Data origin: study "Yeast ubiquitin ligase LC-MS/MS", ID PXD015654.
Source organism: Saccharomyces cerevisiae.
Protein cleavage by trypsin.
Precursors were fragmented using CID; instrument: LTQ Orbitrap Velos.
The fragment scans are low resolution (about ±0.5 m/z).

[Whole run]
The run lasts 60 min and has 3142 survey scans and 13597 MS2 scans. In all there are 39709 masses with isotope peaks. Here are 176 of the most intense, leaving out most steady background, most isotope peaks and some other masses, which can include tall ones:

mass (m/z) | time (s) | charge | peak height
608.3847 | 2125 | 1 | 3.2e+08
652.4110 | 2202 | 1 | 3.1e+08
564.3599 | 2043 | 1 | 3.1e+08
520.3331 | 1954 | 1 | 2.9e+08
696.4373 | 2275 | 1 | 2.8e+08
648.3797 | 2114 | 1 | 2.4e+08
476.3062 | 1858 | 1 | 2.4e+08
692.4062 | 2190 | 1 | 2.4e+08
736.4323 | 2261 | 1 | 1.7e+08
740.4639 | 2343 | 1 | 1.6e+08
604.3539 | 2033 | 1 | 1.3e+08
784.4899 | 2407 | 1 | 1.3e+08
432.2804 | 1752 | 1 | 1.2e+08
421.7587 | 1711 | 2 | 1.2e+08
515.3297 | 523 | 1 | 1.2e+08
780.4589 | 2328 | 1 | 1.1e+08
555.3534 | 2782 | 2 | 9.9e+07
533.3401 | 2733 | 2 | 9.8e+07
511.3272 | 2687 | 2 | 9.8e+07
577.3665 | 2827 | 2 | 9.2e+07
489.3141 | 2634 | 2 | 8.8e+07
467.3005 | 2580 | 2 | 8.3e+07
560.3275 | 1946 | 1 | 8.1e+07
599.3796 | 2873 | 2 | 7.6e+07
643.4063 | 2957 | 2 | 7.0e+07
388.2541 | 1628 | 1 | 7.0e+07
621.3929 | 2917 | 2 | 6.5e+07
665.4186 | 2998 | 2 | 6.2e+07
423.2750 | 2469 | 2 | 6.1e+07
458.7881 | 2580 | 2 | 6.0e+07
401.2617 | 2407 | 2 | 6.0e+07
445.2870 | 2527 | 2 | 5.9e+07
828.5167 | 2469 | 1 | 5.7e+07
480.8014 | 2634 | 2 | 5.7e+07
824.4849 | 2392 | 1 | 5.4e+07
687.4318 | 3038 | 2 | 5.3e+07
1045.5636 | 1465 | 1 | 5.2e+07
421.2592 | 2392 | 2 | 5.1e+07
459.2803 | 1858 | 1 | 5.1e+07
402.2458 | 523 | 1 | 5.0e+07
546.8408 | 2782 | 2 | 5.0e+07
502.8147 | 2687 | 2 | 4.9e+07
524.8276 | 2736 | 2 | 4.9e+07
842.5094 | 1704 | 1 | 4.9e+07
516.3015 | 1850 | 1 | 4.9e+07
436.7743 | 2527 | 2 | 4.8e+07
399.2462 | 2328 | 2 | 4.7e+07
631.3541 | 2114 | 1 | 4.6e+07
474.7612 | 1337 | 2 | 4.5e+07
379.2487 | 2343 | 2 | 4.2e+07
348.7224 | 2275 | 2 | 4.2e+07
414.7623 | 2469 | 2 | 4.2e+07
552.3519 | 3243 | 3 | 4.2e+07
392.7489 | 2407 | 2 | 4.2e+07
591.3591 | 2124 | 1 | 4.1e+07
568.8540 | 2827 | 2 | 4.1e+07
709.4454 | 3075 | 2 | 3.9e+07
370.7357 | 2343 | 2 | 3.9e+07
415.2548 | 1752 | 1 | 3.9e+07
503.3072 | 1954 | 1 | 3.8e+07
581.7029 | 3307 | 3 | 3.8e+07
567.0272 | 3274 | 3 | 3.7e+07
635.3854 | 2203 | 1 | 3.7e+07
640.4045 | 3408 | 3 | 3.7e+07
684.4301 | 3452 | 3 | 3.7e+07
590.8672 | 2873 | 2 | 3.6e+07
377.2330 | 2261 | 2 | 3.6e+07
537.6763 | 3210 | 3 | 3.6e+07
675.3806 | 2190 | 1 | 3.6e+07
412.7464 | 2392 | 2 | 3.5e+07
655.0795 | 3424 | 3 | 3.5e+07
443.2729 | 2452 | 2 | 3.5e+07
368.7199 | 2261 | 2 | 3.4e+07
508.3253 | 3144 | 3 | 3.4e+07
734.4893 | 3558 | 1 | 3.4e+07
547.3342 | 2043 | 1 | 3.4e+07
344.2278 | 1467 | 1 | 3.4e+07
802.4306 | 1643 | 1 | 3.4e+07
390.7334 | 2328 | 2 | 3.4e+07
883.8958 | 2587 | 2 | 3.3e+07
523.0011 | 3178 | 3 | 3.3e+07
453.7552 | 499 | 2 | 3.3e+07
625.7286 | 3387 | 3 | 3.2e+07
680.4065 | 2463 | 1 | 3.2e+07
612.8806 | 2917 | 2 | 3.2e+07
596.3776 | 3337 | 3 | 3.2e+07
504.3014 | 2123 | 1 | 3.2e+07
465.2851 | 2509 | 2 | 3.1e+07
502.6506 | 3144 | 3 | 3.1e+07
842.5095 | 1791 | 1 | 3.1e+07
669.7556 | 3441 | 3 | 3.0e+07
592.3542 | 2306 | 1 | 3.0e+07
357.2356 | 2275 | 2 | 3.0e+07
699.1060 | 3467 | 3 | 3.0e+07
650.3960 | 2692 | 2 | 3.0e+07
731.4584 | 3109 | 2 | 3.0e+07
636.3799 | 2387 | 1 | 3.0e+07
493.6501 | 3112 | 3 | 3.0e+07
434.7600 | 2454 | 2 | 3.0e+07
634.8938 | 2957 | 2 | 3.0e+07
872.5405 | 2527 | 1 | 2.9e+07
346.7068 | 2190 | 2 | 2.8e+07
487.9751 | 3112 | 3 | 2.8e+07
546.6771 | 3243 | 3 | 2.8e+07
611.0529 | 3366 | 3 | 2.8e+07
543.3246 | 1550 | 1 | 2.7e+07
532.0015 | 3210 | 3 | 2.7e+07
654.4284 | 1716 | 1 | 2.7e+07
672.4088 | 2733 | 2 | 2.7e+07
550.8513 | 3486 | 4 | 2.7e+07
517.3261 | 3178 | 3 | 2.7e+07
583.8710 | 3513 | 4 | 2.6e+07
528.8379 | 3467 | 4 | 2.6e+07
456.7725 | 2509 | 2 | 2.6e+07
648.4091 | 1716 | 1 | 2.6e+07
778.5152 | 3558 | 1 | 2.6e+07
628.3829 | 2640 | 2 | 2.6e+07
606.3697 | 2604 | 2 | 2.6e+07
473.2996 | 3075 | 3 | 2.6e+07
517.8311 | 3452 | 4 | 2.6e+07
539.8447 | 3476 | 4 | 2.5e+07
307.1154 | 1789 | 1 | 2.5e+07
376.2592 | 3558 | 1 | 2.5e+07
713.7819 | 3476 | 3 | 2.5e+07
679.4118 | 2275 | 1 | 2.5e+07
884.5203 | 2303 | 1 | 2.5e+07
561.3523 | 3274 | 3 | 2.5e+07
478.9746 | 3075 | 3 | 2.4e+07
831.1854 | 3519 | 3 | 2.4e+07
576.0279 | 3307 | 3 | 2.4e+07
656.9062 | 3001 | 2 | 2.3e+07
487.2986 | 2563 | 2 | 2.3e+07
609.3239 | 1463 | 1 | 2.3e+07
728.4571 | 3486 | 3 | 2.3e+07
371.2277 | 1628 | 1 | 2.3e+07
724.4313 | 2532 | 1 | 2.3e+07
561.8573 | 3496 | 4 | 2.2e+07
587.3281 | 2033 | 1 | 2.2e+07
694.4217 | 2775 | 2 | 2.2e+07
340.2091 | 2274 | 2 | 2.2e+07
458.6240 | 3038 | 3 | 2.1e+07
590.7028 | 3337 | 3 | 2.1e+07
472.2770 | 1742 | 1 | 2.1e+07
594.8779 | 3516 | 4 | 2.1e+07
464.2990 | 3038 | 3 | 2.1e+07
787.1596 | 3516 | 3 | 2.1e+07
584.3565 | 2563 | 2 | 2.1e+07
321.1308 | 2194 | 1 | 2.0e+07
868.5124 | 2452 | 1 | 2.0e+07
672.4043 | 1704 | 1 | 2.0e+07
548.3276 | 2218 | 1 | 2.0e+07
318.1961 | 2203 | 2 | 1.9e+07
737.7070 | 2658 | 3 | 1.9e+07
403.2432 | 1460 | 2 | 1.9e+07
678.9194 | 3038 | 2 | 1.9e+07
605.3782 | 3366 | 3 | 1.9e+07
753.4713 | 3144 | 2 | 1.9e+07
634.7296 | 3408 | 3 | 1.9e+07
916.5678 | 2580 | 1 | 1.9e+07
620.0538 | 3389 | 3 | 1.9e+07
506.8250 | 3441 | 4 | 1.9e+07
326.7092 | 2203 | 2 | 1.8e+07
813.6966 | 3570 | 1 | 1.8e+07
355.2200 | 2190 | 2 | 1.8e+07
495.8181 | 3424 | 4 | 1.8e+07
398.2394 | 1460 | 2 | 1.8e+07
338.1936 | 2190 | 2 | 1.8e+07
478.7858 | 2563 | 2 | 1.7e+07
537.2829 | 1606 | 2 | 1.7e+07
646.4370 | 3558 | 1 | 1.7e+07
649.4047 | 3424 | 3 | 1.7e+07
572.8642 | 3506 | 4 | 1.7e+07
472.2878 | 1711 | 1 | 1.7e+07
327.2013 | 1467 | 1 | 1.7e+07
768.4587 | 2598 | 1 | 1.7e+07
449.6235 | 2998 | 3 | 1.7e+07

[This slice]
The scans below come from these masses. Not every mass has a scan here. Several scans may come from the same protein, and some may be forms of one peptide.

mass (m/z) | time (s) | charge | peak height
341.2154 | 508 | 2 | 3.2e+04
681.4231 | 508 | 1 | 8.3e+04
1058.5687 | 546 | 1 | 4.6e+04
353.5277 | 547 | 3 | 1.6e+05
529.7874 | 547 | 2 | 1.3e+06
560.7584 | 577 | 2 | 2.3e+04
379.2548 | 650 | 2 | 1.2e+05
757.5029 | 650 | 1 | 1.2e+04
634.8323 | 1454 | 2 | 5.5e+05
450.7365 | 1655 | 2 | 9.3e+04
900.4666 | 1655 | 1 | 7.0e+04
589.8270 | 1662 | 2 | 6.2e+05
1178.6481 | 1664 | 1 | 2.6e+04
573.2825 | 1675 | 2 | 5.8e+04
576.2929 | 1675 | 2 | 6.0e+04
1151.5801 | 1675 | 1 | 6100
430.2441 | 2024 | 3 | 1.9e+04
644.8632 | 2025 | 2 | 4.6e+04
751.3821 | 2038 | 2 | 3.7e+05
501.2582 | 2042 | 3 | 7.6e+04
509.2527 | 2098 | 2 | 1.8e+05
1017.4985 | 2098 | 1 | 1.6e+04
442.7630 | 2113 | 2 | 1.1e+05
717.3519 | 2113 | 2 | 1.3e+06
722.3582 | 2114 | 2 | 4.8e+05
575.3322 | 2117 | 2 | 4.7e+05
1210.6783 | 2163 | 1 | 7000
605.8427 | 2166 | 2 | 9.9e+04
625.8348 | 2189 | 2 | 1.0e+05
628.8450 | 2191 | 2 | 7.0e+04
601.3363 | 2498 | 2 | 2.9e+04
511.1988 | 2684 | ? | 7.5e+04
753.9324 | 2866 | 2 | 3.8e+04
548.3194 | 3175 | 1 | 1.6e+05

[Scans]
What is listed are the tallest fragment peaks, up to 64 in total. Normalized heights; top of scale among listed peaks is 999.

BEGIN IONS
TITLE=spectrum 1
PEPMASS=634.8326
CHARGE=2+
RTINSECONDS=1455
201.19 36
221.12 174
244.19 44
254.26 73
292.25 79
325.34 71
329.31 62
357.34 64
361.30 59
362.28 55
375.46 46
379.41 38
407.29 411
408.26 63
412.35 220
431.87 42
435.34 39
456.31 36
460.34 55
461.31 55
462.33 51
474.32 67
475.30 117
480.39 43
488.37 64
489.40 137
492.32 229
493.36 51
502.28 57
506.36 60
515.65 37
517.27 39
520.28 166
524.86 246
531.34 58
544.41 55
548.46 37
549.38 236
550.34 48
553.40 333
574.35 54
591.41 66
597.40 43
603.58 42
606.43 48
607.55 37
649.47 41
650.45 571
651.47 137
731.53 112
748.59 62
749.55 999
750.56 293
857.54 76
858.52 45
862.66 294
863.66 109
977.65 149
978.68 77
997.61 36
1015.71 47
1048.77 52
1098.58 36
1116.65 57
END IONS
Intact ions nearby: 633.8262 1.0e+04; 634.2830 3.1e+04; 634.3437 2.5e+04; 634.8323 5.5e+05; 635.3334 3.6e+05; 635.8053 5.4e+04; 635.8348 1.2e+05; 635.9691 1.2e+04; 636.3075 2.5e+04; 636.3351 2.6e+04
Suggested sequence: YGADIVTHSATK(+6.02)
Conf.: 0.99
Source protein: Homocysteine/cysteine synthase (MET17, P06106)
Labelled peaks: {"221.12": "b(2)", "254.26": "y(2)", "292.25": "b(3)", "325.34": "y(3)", "375.46": "y(7)++", "407.29": "b(4)", "408.26": "b(4) isotope", "412.35": "y(4)", "431.87": "y(8)++", "489.40": "y(9)++", "492.32": "a(5)", "502.28": "b(5)-H2O", "520.28": "b(5)", "524.86": "y(10)++", "531.34": "y(5)-H2O", "549.38": "y(5)", "550.34": "y(5) isotope", "553.40": "y(11)++", "591.41": "a(6)", "650.45": "y(6)", "651.47": "y(6) isotope", "731.53": "y(7)-H2O", "749.55": "y(7)", "750.56": "y(7) isotope", "857.54": "b(8)", "858.52": "b(8) isotope", "862.66": "y(8)", "863.66": "y(8) isotope", "977.65": "y(9)", "978.68": "y(9) isotope", "997.61": "b(10)-H2O", "1015.71": "b(10)", "1048.77": "y(10)", "1098.58": "b(11)-H2O", "1116.65": "b(11)"}

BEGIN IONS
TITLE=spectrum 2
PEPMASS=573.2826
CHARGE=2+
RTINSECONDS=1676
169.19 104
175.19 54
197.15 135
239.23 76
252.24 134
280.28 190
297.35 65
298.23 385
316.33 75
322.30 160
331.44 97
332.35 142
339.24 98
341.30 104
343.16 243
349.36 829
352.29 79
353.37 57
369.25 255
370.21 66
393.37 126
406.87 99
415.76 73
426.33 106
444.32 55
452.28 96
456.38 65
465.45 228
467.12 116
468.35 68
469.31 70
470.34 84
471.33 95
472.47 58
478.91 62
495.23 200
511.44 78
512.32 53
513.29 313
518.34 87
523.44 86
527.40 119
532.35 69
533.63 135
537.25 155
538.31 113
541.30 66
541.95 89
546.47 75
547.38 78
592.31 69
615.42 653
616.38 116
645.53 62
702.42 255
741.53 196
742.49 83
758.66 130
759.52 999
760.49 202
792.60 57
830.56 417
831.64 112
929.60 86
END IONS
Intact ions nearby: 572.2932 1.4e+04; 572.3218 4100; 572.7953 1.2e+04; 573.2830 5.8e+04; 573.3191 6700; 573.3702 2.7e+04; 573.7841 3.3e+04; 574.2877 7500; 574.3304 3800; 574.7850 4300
Suggested sequence: ESVAGSPWGQK
Conf.: 0.99
Source protein: Actin-related protein 2/3 complex subunit 1 (ARC40, P38328)
Labelled peaks: {"298.23": "b(3)-H2O", "316.33": "b(3)", "332.35": "y(3)", "369.25": "b(4)-H2O", "370.21": "b(4)-H2O isotope", "415.76": "y(8)++", "426.33": "b(5)-H2O", "444.32": "b(5)", "456.38": "y(9)-H2O++", "465.45": "y(9)++", "513.29": "b(6)-H2O", "518.34": "y(4)", "615.42": "y(5)", "616.38": "y(5) isotope", "702.42": "y(6)", "741.53": "y(7)-H2O", "759.52": "y(7)", "760.49": "y(7) isotope", "830.56": "y(8)", "831.64": "y(8) isotope", "929.60": "y(9)"}

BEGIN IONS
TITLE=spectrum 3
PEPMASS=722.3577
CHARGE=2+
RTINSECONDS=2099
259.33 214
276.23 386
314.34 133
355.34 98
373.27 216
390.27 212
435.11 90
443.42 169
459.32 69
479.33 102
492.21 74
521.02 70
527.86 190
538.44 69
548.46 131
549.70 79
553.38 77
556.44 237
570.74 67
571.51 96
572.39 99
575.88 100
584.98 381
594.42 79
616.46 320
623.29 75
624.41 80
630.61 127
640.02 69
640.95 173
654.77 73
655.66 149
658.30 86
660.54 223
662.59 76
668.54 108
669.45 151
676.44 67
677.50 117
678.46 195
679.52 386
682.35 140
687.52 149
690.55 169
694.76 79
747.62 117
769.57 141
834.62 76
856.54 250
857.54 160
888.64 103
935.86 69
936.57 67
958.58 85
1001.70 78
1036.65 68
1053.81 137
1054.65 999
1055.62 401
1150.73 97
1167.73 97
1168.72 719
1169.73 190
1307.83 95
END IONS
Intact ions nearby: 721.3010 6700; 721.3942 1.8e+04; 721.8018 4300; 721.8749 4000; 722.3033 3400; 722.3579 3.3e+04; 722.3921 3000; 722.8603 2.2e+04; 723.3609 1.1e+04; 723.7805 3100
Suggested sequence: FQNPTSNVLEER(+10.01)
Conf.: 0.99
Source protein: Homocysteine/cysteine synthase (MET17, P06106)
Labelled peaks: {"259.33": "b(2)-NH3", "276.23": "b(2)", "314.34": "y(2)", "373.27": "b(3)-NH3", "390.27": "b(3)", "443.42": "y(3)", "459.32": "a(4)", "479.33": "y(8)++", "527.86": "y(9)++", "538.44": "y(4)-H2O", "556.44": "y(4)", "571.51": "b(5)-NH3", "584.98": "y(10)++", "640.02": "y(11)-H2O++", "769.57": "y(6)", "856.54": "y(7)", "857.54": "y(7) isotope", "888.64": "b(8)", "1001.70": "b(9)", "1036.65": "y(9)-H2O", "1054.65": "y(9)", "1055.62": "y(9) isotope", "1150.73": "y(10)-H2O", "1168.72": "y(10)", "1169.73": "y(10) isotope"}

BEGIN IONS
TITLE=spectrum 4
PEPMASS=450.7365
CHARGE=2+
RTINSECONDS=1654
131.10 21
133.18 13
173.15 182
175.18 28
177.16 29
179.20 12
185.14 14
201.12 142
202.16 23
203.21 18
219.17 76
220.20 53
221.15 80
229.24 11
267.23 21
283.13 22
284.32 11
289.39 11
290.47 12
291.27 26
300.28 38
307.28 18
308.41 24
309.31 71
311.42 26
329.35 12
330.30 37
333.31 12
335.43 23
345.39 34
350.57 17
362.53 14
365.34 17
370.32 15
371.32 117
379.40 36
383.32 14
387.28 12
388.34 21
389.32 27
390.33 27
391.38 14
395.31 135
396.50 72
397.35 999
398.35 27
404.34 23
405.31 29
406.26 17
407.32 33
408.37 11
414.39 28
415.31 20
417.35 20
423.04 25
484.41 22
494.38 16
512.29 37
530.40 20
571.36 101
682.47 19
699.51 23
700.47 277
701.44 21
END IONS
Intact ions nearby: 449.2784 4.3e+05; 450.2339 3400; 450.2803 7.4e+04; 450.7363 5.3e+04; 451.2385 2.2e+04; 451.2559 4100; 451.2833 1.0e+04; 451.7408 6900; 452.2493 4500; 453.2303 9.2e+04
Suggested sequence: SIESLADR(+10.01)
Conf.: 0.99
Source protein: CAAX prenyl protease 1 (STE24, P47154)
Labelled peaks: {"173.15": "a(2)", "201.12": "b(2)", "300.28": "y(2)", "330.30": "b(3)", "371.32": "y(3)", "389.32": "a(4)", "407.32": "y(7)++", "484.41": "y(4)", "512.29": "b(5)-H2O", "571.36": "y(5)", "700.47": "y(6)", "701.44": "y(6) isotope"}

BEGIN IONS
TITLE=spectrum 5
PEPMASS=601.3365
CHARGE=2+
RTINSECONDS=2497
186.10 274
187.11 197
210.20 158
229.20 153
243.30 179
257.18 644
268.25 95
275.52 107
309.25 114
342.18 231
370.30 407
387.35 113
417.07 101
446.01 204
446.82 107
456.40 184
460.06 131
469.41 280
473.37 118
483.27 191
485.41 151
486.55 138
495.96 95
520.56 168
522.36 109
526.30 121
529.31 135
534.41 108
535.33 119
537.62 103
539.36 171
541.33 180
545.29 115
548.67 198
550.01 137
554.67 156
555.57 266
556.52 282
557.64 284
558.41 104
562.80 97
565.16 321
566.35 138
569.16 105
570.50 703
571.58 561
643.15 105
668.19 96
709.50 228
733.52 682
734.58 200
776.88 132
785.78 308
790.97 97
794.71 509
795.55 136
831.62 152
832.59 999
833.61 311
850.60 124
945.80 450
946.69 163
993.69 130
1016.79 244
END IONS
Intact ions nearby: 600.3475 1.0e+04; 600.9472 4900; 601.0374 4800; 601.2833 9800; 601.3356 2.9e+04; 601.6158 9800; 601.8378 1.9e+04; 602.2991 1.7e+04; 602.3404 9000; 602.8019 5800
Suggested sequence: NAAIVYNFVGK(+6.02)
Conf.: 0.99
Source protein: Uncharacterized membrane protein YLR326W (YLR326W, Q06170)
Labelled peaks: {"186.10": "b(2)", "210.20": "y(2)", "229.20": "a(3)", "257.18": "b(3)", "309.25": "y(3)", "370.30": "b(4)", "417.07": "y(7)++", "456.40": "y(4)", "469.41": "b(5)", "473.37": "y(8)++", "570.50": "y(5)", "733.52": "y(6)", "734.58": "y(6) isotope", "832.59": "y(7)", "833.61": "y(7) isotope", "945.80": "y(8)", "946.69": "y(8) isotope", "1016.79": "y(9)"}

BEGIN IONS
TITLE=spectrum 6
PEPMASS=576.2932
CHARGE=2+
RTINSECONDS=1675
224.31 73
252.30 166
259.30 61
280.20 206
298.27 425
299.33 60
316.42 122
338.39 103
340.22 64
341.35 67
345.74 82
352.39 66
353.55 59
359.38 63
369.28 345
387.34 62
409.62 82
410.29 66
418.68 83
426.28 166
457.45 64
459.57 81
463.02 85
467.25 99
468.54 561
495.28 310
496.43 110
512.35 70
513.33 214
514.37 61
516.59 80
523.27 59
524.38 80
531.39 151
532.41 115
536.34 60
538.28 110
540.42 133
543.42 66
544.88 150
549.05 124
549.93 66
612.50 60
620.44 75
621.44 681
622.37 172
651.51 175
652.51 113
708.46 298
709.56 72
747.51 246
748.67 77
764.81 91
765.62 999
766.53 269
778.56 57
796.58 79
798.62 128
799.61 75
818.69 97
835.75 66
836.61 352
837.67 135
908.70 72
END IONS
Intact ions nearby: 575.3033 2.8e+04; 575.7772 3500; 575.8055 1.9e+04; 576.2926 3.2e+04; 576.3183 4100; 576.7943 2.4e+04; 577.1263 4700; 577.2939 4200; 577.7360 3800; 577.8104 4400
Compared with scan 2, this peptide measures about 6.02 Da heavier. Shared peaks include scan 2's b(3). Shifted by that mass: that scan's y(3) to 338.39, y(4) to 524.38, y(5) to 621.44, y(6) to 708.46, y(7) to 765.62.
Suggested sequence: ESVAGSPWGQK(+6.02)
Conf.: 0.99
Source protein: Actin-related protein 2/3 complex subunit 1 (ARC40, P38328)
Labelled peaks: {"298.27": "b(3)-H2O", "316.42": "b(3)", "338.39": "y(3)", "359.38": "a(4)", "369.28": "b(4)-H2O", "387.34": "b(4)", "426.28": "b(5)-H2O", "468.54": "y(9)++", "513.33": "b(6)-H2O", "514.37": "b(6)-H2O isotope", "524.38": "y(4)", "531.39": "b(6)", "621.44": "y(5)", "622.37": "y(5) isotope", "708.46": "y(6)", "709.56": "y(6) isotope", "747.51": "y(7)-H2O", "748.67": "y(7)-H2O isotope", "765.62": "y(7)", "766.53": "y(7) isotope", "796.58": "b(8)-H2O", "836.61": "y(8)", "837.67": "y(8) isotope"}

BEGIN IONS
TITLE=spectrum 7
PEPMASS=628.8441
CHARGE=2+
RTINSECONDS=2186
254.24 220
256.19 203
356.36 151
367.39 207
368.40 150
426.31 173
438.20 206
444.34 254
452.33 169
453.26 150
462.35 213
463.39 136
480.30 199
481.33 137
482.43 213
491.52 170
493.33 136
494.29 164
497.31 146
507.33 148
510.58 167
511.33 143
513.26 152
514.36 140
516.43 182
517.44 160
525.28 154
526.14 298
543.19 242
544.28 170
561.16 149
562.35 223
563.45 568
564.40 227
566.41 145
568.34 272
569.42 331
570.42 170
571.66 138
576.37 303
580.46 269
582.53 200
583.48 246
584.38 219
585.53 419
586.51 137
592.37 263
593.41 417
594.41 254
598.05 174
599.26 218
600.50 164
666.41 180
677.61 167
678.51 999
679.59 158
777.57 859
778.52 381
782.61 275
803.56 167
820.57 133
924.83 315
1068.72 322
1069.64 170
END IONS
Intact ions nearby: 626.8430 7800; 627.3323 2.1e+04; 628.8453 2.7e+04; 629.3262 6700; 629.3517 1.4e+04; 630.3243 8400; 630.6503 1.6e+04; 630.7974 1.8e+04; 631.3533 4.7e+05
Suggested sequence: STGSFVDPVITK(+6.02)
Conf.: 0.99
Source protein: CAAX prenyl protease 1 (STE24, P47154)
Labelled peaks: {"254.24": "y(2)", "367.39": "y(3)", "452.33": "a(5)", "462.35": "b(5)-H2O", "480.30": "b(5)", "563.45": "y(5)", "564.40": "y(5) isotope", "585.53": "y(11)++", "678.51": "y(6)", "679.59": "y(6) isotope", "777.57": "y(7)", "778.52": "y(7) isotope", "924.83": "y(8)", "1068.72": "y(10)", "1069.64": "y(10) isotope"}

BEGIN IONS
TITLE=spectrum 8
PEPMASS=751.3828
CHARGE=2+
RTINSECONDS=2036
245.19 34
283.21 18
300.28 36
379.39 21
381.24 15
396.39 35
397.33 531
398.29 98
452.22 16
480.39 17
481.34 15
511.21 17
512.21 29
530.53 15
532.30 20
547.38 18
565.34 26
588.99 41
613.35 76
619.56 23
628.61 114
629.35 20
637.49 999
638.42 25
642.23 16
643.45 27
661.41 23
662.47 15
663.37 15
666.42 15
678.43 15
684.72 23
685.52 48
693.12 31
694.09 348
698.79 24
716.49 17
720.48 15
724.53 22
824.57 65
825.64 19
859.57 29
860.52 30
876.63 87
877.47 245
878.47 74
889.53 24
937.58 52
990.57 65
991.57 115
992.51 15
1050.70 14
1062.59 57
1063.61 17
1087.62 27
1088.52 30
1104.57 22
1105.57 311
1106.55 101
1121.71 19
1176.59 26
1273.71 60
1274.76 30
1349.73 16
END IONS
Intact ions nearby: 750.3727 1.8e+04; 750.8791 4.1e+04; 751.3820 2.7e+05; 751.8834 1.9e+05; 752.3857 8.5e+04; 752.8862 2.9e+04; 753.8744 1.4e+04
Suggested sequence: DLPNADK(+6.02)ETDPFK(+6.02)
Conf.: 0.99
Source protein: Homocysteine/cysteine synthase (MET17, P06106)
Labelled peaks: {"300.28": "y(2)", "379.39": "y(3)-H2O", "397.33": "y(3)", "398.29": "y(3) isotope", "512.21": "y(4)", "588.99": "y(10)++", "613.35": "y(5)", "628.61": "y(11)-H2O++", "637.49": "y(11)++", "694.09": "y(12)++", "724.53": "y(6)-H2O", "859.57": "y(7)-NH3", "876.63": "y(7)", "889.53": "b(8)", "990.57": "b(9)", "991.57": "y(8)", "992.51": "y(8) isotope", "1062.59": "y(9)", "1063.61": "y(9) isotope", "1087.62": "b(10)-H2O", "1088.52": "b(10)-NH3", "1105.57": "b(10)", "1106.55": "b(10) isotope", "1176.59": "y(10)", "1273.71": "y(11)", "1274.76": "y(11) isotope", "1349.73": "b(12)"}

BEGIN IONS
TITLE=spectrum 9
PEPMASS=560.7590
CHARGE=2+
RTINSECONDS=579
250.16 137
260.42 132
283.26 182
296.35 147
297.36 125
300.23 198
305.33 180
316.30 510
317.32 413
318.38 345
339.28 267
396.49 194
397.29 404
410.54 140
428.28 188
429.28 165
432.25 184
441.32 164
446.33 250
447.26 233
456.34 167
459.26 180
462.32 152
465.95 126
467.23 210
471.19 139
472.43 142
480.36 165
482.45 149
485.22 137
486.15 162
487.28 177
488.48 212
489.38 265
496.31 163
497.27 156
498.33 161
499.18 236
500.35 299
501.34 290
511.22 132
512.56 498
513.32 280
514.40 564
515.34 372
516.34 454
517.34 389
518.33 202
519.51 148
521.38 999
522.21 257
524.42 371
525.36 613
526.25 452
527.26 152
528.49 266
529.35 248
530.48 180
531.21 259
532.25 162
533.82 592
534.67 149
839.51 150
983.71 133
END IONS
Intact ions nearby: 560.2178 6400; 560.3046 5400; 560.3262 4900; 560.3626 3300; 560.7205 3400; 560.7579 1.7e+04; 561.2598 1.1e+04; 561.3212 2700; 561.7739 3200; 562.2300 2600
Suggested sequence: no confident match

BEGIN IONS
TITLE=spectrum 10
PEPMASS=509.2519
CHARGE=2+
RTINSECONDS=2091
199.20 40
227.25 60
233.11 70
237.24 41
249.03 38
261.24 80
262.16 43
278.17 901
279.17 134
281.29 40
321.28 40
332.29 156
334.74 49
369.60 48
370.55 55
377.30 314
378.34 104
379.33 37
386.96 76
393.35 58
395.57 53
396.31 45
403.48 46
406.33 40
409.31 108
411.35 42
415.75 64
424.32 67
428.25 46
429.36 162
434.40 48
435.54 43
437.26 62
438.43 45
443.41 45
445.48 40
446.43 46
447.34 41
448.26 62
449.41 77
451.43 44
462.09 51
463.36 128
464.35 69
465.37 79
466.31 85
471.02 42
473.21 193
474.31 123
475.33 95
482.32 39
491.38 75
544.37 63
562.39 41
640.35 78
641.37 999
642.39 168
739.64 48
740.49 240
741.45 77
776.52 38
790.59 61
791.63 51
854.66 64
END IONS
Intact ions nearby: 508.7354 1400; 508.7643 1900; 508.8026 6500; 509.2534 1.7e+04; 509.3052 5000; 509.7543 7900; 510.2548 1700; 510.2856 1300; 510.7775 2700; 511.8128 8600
Suggested sequence: YNVPDFEK(+6.02)
Conf.: 0.98
Source protein: Homocysteine/cysteine synthase (MET17, P06106)
Labelled peaks: {"261.24": "b(2)-NH3", "278.17": "b(2)", "377.30": "b(3)", "378.34": "b(3) isotope", "411.35": "y(3)-H2O", "429.36": "y(3)", "474.31": "b(4)", "544.37": "y(4)", "641.37": "y(5)", "642.39": "y(5) isotope", "740.49": "y(6)", "741.45": "y(6) isotope"}

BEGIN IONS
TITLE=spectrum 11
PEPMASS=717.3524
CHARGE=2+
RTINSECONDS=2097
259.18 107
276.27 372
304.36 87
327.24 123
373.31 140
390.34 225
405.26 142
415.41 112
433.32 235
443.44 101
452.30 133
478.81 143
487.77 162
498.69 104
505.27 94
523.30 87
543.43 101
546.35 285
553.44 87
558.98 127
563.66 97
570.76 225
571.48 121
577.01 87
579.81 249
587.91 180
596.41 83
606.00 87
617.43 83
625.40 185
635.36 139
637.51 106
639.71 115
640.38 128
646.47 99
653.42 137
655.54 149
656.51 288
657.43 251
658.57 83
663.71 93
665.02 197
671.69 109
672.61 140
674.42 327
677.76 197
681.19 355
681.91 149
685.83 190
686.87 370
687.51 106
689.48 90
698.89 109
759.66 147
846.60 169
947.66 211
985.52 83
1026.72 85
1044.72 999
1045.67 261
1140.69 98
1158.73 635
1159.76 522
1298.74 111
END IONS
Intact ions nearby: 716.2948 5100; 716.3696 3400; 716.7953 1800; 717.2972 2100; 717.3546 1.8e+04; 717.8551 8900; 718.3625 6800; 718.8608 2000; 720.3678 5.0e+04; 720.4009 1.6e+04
Against scan 3, the neutral mass is about 10.01 Da lighter. Recurring here: that scan's b(2) and b(3). Shifted by that mass: that scan's y(2) to 304.36, y(3) to 433.32, y(4) to 546.35, y(6) to 759.66, y(7) to 846.60.
Suggested sequence: FQNPTSNVLEER
Conf.: 0.99
Source protein: Homocysteine/cysteine synthase (MET17, P06106)
Labelled peaks: {"259.18": "b(2)-NH3", "276.27": "b(2)", "304.36": "y(2)", "373.31": "b(3)-NH3", "390.34": "b(3)", "433.32": "y(3)", "546.35": "y(4)", "571.48": "b(5)-NH3", "759.66": "y(6)", "846.60": "y(7)", "947.66": "y(8)", "1044.72": "y(9)", "1045.67": "y(9) isotope", "1140.69": "y(10)-H2O", "1158.73": "y(10)", "1159.76": "y(10) isotope"}

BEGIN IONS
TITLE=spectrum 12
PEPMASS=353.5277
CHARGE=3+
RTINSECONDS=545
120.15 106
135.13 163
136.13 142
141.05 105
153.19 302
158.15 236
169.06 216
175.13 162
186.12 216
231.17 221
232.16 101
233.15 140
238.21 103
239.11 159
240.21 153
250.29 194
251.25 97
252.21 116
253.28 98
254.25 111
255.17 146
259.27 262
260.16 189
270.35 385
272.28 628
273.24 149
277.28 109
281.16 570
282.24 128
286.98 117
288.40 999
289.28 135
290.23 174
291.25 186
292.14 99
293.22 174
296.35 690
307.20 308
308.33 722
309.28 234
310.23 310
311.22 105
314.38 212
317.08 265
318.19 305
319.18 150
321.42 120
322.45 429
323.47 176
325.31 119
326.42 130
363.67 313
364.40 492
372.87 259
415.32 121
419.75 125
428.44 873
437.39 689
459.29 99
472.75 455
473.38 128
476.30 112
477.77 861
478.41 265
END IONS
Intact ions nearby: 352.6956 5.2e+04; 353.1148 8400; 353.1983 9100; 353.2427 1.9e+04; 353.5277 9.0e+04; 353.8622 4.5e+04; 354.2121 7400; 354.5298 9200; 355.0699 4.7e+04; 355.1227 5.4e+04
Suggested sequence: NAEQHNLVK(+6.02)
Conf.: 0.99
Source protein: Small ribosomal subunit protein uS10 (RPS20, P38701)
Labelled peaks: {"153.19": "y(1)", "186.12": "b(2)", "252.21": "y(2)", "372.87": "y(6)++", "437.39": "y(7)++", "472.75": "y(8)++"}

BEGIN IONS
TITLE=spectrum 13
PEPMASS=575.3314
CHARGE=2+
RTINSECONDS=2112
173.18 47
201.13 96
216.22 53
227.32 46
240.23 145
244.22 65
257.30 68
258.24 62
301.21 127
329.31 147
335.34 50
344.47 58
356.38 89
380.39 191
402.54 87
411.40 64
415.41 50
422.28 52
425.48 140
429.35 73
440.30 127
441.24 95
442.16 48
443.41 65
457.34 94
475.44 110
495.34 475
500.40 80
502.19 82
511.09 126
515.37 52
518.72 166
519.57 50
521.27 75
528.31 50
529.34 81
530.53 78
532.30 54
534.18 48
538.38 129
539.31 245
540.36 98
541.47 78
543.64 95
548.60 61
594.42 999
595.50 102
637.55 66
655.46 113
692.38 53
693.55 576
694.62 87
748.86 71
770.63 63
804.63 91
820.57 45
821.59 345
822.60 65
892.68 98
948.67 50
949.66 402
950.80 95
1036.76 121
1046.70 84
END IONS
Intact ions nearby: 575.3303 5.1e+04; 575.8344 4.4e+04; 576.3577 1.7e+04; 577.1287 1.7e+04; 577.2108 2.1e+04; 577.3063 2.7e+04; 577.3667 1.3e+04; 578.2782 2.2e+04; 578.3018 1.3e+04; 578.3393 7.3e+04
Suggested sequence: LSGAQVVDNLK(+6.02)
Conf.: 0.99
Source protein: Homocysteine/cysteine synthase (MET17, P06106)
Labelled peaks: {"173.18": "a(2)", "201.13": "b(2)", "240.23": "b(3)-H2O", "258.24": "b(3)", "301.21": "a(4)", "329.31": "b(4)", "380.39": "y(3)", "402.54": "y(7)-H2O++", "411.40": "y(7)++", "429.35": "a(5)", "440.30": "b(5)-NH3", "457.34": "b(5)", "475.44": "y(9)++", "495.34": "y(4)", "538.38": "b(6)-H2O", "539.31": "b(6)-NH3", "540.36": "b(6)-NH3 isotope", "594.42": "y(5)", "595.50": "y(5) isotope", "637.55": "b(7)-H2O", "655.46": "b(7)", "693.55": "y(6)", "694.62": "y(6) isotope", "770.63": "b(8)", "804.63": "y(7)-NH3", "821.59": "y(7)", "822.60": "y(7) isotope", "892.68": "y(8)", "949.66": "y(9)", "950.80": "y(9) isotope", "1036.76": "y(10)"}

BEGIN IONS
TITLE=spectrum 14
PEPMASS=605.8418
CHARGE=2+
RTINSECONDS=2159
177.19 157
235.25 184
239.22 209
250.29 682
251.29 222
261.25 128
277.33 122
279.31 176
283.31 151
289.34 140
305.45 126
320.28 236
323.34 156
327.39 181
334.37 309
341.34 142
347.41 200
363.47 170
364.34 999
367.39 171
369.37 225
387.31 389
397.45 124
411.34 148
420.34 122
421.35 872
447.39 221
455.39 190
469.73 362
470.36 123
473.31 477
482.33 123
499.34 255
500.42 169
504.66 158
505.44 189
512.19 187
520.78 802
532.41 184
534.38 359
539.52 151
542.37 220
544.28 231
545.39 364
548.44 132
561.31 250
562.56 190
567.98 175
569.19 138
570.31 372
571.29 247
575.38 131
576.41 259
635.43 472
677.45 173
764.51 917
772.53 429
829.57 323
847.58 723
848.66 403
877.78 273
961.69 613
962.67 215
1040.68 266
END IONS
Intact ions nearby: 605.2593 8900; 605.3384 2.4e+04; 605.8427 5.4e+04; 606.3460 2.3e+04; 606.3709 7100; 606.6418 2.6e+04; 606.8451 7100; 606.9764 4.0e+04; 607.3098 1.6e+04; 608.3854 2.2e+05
Suggested sequence: AVYLETIGNPK(+6.02)
Conf.: 0.99
Source protein: Homocysteine/cysteine synthase (MET17, P06106)
Labelled peaks: {"250.29": "y(2)", "334.37": "b(3)", "364.34": "y(3)", "421.35": "y(4)", "447.39": "b(4)", "520.78": "y(9)++", "534.38": "y(5)", "548.44": "a(5)", "570.31": "y(10)++", "576.41": "b(5)", "635.43": "y(6)", "677.45": "b(6)", "764.51": "y(7)", "772.53": "b(7)-H2O", "829.57": "b(8)-H2O", "847.58": "b(8)", "848.66": "b(8) isotope", "961.69": "b(9)", "962.67": "b(9) isotope", "1040.68": "y(9)"}

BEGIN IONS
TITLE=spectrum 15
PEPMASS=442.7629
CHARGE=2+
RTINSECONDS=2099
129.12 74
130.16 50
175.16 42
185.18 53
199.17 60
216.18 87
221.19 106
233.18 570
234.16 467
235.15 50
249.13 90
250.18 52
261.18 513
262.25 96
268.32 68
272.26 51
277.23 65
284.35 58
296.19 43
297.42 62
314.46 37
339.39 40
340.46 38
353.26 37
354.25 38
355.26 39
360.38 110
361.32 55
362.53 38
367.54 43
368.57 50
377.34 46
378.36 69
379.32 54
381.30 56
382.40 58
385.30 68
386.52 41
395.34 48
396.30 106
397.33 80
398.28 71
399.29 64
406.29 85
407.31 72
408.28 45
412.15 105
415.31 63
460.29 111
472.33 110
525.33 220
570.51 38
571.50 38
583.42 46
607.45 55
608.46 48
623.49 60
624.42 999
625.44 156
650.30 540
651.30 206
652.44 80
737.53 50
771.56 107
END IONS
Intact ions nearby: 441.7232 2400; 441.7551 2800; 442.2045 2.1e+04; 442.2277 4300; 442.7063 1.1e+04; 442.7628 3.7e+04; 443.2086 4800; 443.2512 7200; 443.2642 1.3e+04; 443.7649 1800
Suggested sequence: IFVIDGSK(+6.02)
Conf.: 0.98
Source protein: CAAX prenyl protease 1 (STE24, P47154)
Labelled peaks: {"233.18": "a(2)", "261.18": "b(2)", "297.42": "y(3)", "360.38": "b(3)", "412.15": "y(4)", "525.33": "y(5)", "570.51": "b(5)-H2O", "607.45": "y(6)-NH3", "624.42": "y(6)", "625.44": "y(6) isotope", "771.56": "y(7)"}

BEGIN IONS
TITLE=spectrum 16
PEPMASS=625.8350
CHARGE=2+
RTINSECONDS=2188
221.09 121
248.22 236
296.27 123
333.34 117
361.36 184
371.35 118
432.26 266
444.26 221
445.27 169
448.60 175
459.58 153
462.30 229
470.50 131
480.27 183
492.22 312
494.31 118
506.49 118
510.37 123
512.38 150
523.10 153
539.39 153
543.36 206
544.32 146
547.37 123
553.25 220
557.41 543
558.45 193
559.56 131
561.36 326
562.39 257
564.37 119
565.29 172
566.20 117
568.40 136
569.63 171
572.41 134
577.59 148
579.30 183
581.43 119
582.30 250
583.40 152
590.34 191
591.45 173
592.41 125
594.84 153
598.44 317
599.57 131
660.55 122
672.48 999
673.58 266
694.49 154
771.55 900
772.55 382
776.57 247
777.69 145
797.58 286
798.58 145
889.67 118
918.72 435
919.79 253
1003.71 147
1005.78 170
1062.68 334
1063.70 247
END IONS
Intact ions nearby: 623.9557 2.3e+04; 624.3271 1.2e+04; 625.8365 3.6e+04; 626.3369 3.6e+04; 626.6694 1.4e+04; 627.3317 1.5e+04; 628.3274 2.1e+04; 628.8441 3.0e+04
Against scan 7, the neutral mass is about 6.02 Da lighter. Recurring here: that scan's b(5). Shifted by that mass: scan 7's y(2) to 248.22, y(3) to 361.36, y(5) to 557.41, y(6) to 672.48, y(7) to 771.55.
Suggested sequence: STGSFVDPVITK
Conf.: 0.99
Source protein: CAAX prenyl protease 1 (STE24, P47154)
Labelled peaks: {"248.22": "y(2)", "333.34": "b(4)", "361.36": "y(3)", "462.30": "b(5)-H2O", "480.27": "b(5)", "539.39": "y(5)-H2O", "557.41": "y(5)", "558.45": "y(5) isotope", "561.36": "b(6)-H2O", "579.30": "b(6)", "672.48": "y(6)", "673.58": "y(6) isotope", "694.49": "b(7)", "771.55": "y(7)", "772.55": "y(7) isotope", "918.72": "y(8)", "919.79": "y(8) isotope", "1003.71": "b(10)", "1005.78": "y(9)", "1062.68": "y(10)", "1063.70": "y(10) isotope"}

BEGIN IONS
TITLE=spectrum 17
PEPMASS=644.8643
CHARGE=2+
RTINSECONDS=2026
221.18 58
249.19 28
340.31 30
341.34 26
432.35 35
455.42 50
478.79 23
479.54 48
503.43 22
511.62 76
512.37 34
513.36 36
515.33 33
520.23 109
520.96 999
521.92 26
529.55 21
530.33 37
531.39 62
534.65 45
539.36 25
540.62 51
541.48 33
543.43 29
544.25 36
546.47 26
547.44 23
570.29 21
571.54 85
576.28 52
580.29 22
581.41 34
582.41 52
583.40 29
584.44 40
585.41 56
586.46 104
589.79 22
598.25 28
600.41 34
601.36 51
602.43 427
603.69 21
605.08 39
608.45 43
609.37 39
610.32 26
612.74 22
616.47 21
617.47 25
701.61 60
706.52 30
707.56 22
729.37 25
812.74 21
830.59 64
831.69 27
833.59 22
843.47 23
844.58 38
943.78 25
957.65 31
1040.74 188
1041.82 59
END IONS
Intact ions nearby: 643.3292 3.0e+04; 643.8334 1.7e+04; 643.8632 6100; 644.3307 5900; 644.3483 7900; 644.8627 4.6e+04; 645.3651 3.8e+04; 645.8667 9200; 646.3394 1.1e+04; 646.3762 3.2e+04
Suggested sequence: FTPLEDGELK(+6.02)K(+6.02)
Conf.: 0.99
Source protein: CAAX prenyl protease 1 (STE24, P47154)
Labelled peaks: {"221.18": "a(2)", "249.19": "b(2)", "520.96": "y(9)++", "529.55": "y(4)", "571.54": "y(10)++", "586.46": "y(5)", "701.61": "y(6)", "830.59": "y(7)", "831.69": "y(7) isotope", "943.78": "y(8)", "1040.74": "y(9)", "1041.82": "y(9) isotope"}

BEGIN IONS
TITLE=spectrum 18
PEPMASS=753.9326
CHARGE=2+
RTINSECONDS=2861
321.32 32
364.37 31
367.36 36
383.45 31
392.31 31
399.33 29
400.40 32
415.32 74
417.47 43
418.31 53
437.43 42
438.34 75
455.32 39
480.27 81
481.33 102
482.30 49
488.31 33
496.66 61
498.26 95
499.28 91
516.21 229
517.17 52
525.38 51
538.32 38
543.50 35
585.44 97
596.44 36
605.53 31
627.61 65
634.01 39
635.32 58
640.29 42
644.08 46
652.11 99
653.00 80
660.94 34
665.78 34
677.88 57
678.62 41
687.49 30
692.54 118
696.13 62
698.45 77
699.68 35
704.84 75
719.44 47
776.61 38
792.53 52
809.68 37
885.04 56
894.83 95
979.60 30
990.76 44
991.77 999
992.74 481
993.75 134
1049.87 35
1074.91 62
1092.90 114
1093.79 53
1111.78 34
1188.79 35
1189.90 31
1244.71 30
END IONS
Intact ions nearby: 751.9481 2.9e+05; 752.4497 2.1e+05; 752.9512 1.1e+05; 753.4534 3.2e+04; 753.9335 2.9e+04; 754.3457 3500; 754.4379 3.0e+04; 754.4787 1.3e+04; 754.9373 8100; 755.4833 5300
Suggested sequence: VSNNTPPVLFATLK(+6.02)
Conf.: 0.99
Source protein: Actin-related protein 2/3 complex subunit 1 (ARC40, P38328)
Labelled peaks: {"367.36": "y(3)", "415.32": "b(4)", "438.34": "y(4)", "488.31": "a(5)", "498.26": "b(5)-H2O", "516.21": "b(5)", "517.17": "b(5) isotope", "585.44": "y(5)", "596.44": "b(6)-NH3", "652.11": "y(12)-H2O++", "692.54": "b(7)-H2O", "698.45": "y(6)", "792.53": "b(8)-NH3", "809.68": "b(8)", "894.83": "y(8)", "991.77": "y(9)", "992.74": "y(9) isotope", "1092.90": "y(10)", "1093.79": "y(10) isotope", "1188.79": "y(11)-H2O"}

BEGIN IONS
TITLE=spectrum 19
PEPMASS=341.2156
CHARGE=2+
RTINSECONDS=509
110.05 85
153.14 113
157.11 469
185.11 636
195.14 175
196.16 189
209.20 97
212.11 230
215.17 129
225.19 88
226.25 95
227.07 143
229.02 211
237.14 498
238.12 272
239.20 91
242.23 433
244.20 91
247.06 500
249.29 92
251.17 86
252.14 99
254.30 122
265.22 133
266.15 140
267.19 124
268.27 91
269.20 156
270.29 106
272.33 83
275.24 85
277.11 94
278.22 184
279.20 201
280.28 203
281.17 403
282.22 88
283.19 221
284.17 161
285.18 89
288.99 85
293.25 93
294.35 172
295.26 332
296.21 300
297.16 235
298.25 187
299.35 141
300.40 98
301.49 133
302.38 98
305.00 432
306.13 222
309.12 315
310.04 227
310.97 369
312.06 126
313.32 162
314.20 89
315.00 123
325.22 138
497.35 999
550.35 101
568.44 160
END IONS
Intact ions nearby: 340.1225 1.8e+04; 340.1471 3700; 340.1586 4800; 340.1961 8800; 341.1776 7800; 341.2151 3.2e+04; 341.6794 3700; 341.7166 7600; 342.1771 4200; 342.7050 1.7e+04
Suggested sequence: LASGVTK(+6.02)
Conf.: 0.95
Source protein: Homocysteine/cysteine synthase (MET17, P06106)
Labelled peaks: {"153.14": "y(1)", "157.11": "a(2)", "185.11": "b(2)", "244.20": "a(3)", "272.33": "b(3)", "497.35": "y(5)", "568.44": "y(6)"}

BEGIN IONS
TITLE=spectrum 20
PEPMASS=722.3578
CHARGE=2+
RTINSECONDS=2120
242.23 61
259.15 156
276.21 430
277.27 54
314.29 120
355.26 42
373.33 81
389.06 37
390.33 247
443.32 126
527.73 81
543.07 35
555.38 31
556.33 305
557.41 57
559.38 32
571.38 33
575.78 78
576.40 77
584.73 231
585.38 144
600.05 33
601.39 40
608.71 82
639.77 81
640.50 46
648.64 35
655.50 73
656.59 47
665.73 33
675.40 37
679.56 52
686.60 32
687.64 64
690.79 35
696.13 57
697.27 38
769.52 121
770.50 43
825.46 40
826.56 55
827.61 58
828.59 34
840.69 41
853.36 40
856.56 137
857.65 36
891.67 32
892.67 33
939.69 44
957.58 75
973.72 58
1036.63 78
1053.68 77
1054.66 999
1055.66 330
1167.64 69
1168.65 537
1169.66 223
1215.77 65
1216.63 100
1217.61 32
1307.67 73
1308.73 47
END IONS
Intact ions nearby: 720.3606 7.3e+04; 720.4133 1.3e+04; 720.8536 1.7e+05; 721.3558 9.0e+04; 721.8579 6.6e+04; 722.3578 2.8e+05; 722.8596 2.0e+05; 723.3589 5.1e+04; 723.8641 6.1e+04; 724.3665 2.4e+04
Same precursor as scan 3 and at about the same time. The peaks in common include scan 3's y(3), y(4), y(6), y(7), y(9), y(9)++, y(10) and y(10)++.
Suggested sequence: FQNPTSNVLEER(+10.01)
Conf.: 0.99
Source protein: Homocysteine/cysteine synthase (MET17, P06106)
Labelled peaks: {"259.15": "b(2)-NH3", "276.21": "b(2)", "314.29": "y(2)", "373.33": "b(3)-NH3", "390.33": "b(3)", "443.32": "y(3)", "527.73": "y(9)++", "556.33": "y(4)", "557.41": "y(4) isotope", "571.38": "b(5)-NH3", "584.73": "y(10)++", "655.50": "y(5)", "675.40": "b(6)", "769.52": "y(6)", "770.50": "y(6) isotope", "856.56": "y(7)", "857.65": "y(7) isotope", "957.58": "y(8)", "1036.63": "y(9)-H2O", "1054.66": "y(9)", "1055.66": "y(9) isotope", "1168.65": "y(10)", "1169.66": "y(10) isotope"}

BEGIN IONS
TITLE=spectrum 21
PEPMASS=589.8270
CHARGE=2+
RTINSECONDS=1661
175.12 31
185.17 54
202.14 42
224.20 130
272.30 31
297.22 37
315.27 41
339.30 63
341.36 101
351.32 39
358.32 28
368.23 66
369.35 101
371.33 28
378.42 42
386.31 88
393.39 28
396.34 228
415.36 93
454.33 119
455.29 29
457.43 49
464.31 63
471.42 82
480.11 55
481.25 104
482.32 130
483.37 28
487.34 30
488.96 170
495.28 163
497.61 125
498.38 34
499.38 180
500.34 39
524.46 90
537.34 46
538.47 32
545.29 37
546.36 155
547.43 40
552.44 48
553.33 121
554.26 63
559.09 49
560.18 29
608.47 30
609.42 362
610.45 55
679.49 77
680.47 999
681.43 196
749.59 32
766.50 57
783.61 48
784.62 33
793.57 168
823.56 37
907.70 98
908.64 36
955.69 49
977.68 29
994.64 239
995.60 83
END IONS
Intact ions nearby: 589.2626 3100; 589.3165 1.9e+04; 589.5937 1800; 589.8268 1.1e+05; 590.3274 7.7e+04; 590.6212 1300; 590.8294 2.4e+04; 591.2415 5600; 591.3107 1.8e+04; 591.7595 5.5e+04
Suggested sequence: LASNLANVGDAK(+6.02)
Conf.: 0.99
Source protein: Homocysteine/cysteine synthase (MET17, P06106)
Labelled peaks: {"185.17": "b(2)", "224.20": "y(2)", "272.30": "b(3)", "339.30": "y(3)", "358.32": "a(4)", "368.23": "b(4)-H2O", "369.35": "b(4)-NH3", "386.31": "b(4)", "396.34": "y(4)", "454.33": "y(9)++", "471.42": "a(5)", "481.25": "b(5)-H2O", "482.32": "b(5)-NH3", "483.37": "b(5)-NH3 isotope", "488.96": "y(10)-H2O++", "495.28": "y(5)", "499.38": "b(5)", "500.34": "b(5) isotope", "524.46": "y(11)-H2O++", "552.44": "b(6)-H2O", "553.33": "b(6)-NH3", "609.42": "y(6)", "610.45": "y(6) isotope", "680.47": "y(7)", "681.43": "y(7) isotope", "766.50": "b(8)-NH3", "783.61": "b(8)", "793.57": "y(8)", "823.56": "b(9)-NH3", "907.70": "y(9)", "908.64": "y(9) isotope", "955.69": "b(10)", "977.68": "y(10)-NH3", "994.64": "y(10)", "995.60": "y(10) isotope"}

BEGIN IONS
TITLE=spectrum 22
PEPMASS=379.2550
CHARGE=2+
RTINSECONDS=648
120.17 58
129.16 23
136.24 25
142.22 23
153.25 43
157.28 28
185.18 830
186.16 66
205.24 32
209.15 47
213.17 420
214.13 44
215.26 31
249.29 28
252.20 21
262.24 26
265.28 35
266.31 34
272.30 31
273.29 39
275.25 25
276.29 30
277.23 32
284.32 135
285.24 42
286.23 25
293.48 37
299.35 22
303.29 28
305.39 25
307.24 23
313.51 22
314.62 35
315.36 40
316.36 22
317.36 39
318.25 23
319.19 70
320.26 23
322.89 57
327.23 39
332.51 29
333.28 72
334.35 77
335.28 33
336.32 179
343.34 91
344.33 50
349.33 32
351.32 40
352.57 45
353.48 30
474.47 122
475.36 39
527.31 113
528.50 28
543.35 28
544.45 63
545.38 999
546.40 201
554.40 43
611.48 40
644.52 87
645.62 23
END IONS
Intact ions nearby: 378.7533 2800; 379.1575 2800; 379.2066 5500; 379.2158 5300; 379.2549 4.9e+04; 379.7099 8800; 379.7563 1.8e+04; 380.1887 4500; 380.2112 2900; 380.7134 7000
Suggested sequence: IVAIAHK(+6.02)
Conf.: 0.95
Source protein: Homocysteine/cysteine synthase (MET17, P06106)
Labelled peaks: {"136.24": "y(1)-NH3", "153.25": "y(1)", "185.18": "a(2)", "213.17": "b(2)", "272.30": "y(2)-H2O", "284.32": "b(3)", "343.34": "y(3)-H2O", "474.47": "y(4)", "475.36": "y(4) isotope", "545.38": "y(5)", "546.40": "y(5) isotope", "644.52": "y(6)", "645.62": "y(6) isotope"}

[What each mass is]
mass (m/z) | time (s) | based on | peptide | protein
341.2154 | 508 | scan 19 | LASGVTK(+6.02) | MET17
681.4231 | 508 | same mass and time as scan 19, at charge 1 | LASGVTK(+6.02) | MET17
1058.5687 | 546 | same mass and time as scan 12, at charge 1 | NAEQHNLVK(+6.02) | RPS20
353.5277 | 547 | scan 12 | NAEQHNLVK(+6.02) | RPS20
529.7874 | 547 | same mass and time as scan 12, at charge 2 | NAEQHNLVK(+6.02) | RPS20
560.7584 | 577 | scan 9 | unknown | -
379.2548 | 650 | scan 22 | IVAIAHK(+6.02) | MET17
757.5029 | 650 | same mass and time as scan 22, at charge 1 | IVAIAHK(+6.02) | MET17
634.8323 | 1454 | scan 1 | YGADIVTHSATK(+6.02) | MET17
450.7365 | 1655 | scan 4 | SIESLADR(+10.01) | STE24
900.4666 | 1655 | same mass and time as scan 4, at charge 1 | SIESLADR(+10.01) | STE24
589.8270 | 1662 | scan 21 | LASNLANVGDAK(+6.02) | MET17
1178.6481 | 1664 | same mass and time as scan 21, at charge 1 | LASNLANVGDAK(+6.02) | MET17
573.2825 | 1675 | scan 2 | ESVAGSPWGQK | ARC40
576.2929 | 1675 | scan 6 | ESVAGSPWGQK(+6.02) | ARC40
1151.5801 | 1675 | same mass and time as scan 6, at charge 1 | ESVAGSPWGQK(+6.02) | ARC40
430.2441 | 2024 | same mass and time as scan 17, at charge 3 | FTPLEDGELK(+6.02)K(+6.02) | STE24
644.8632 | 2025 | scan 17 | FTPLEDGELK(+6.02)K(+6.02) | STE24
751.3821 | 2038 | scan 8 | DLPNADK(+6.02)ETDPFK(+6.02) | MET17
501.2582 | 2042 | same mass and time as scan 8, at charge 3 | DLPNADK(+6.02)ETDPFK(+6.02) | MET17
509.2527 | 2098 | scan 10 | YNVPDFEK(+6.02) | MET17
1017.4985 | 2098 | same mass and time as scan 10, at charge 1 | YNVPDFEK(+6.02) | MET17
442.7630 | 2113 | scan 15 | IFVIDGSK(+6.02) | STE24
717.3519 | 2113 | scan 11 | FQNPTSNVLEER | MET17
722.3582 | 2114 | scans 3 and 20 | FQNPTSNVLEER(+10.01) | MET17
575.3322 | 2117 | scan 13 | LSGAQVVDNLK(+6.02) | MET17
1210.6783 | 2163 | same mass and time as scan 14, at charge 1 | AVYLETIGNPK(+6.02) | MET17
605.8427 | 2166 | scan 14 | AVYLETIGNPK(+6.02) | MET17
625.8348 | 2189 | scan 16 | STGSFVDPVITK | STE24
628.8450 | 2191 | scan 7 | STGSFVDPVITK(+6.02) | STE24
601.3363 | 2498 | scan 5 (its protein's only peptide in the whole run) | NAAIVYNFVGK(+6.02) | YLR326W (rests on one peptide)
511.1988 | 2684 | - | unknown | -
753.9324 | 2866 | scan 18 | VSNNTPPVLFATLK(+6.02) | ARC40
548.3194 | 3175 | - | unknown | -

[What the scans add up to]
- Scans 1, 3, 8, 10, 11, 13, 14, 19, 20, 21 and 22: 9 peptides of Homocysteine/cysteine synthase (MET17, P06106). These scans cover residues 59-70, 150-175, 198-209, 351-386 and 406-412 of its 444 residues.
- Scans 2, 6 and 18: 2 peptides of Actin-related protein 2/3 complex subunit 1 (ARC40, P38328). These scans cover residues 47-60 and 191-201 of its 384 residues.
- Scans 4, 7, 15, 16 and 17: 4 peptides of CAAX prenyl protease 1 (STE24, P47154). These scans cover residues 224-242, 250-257 and 345-356 of its 453 residues.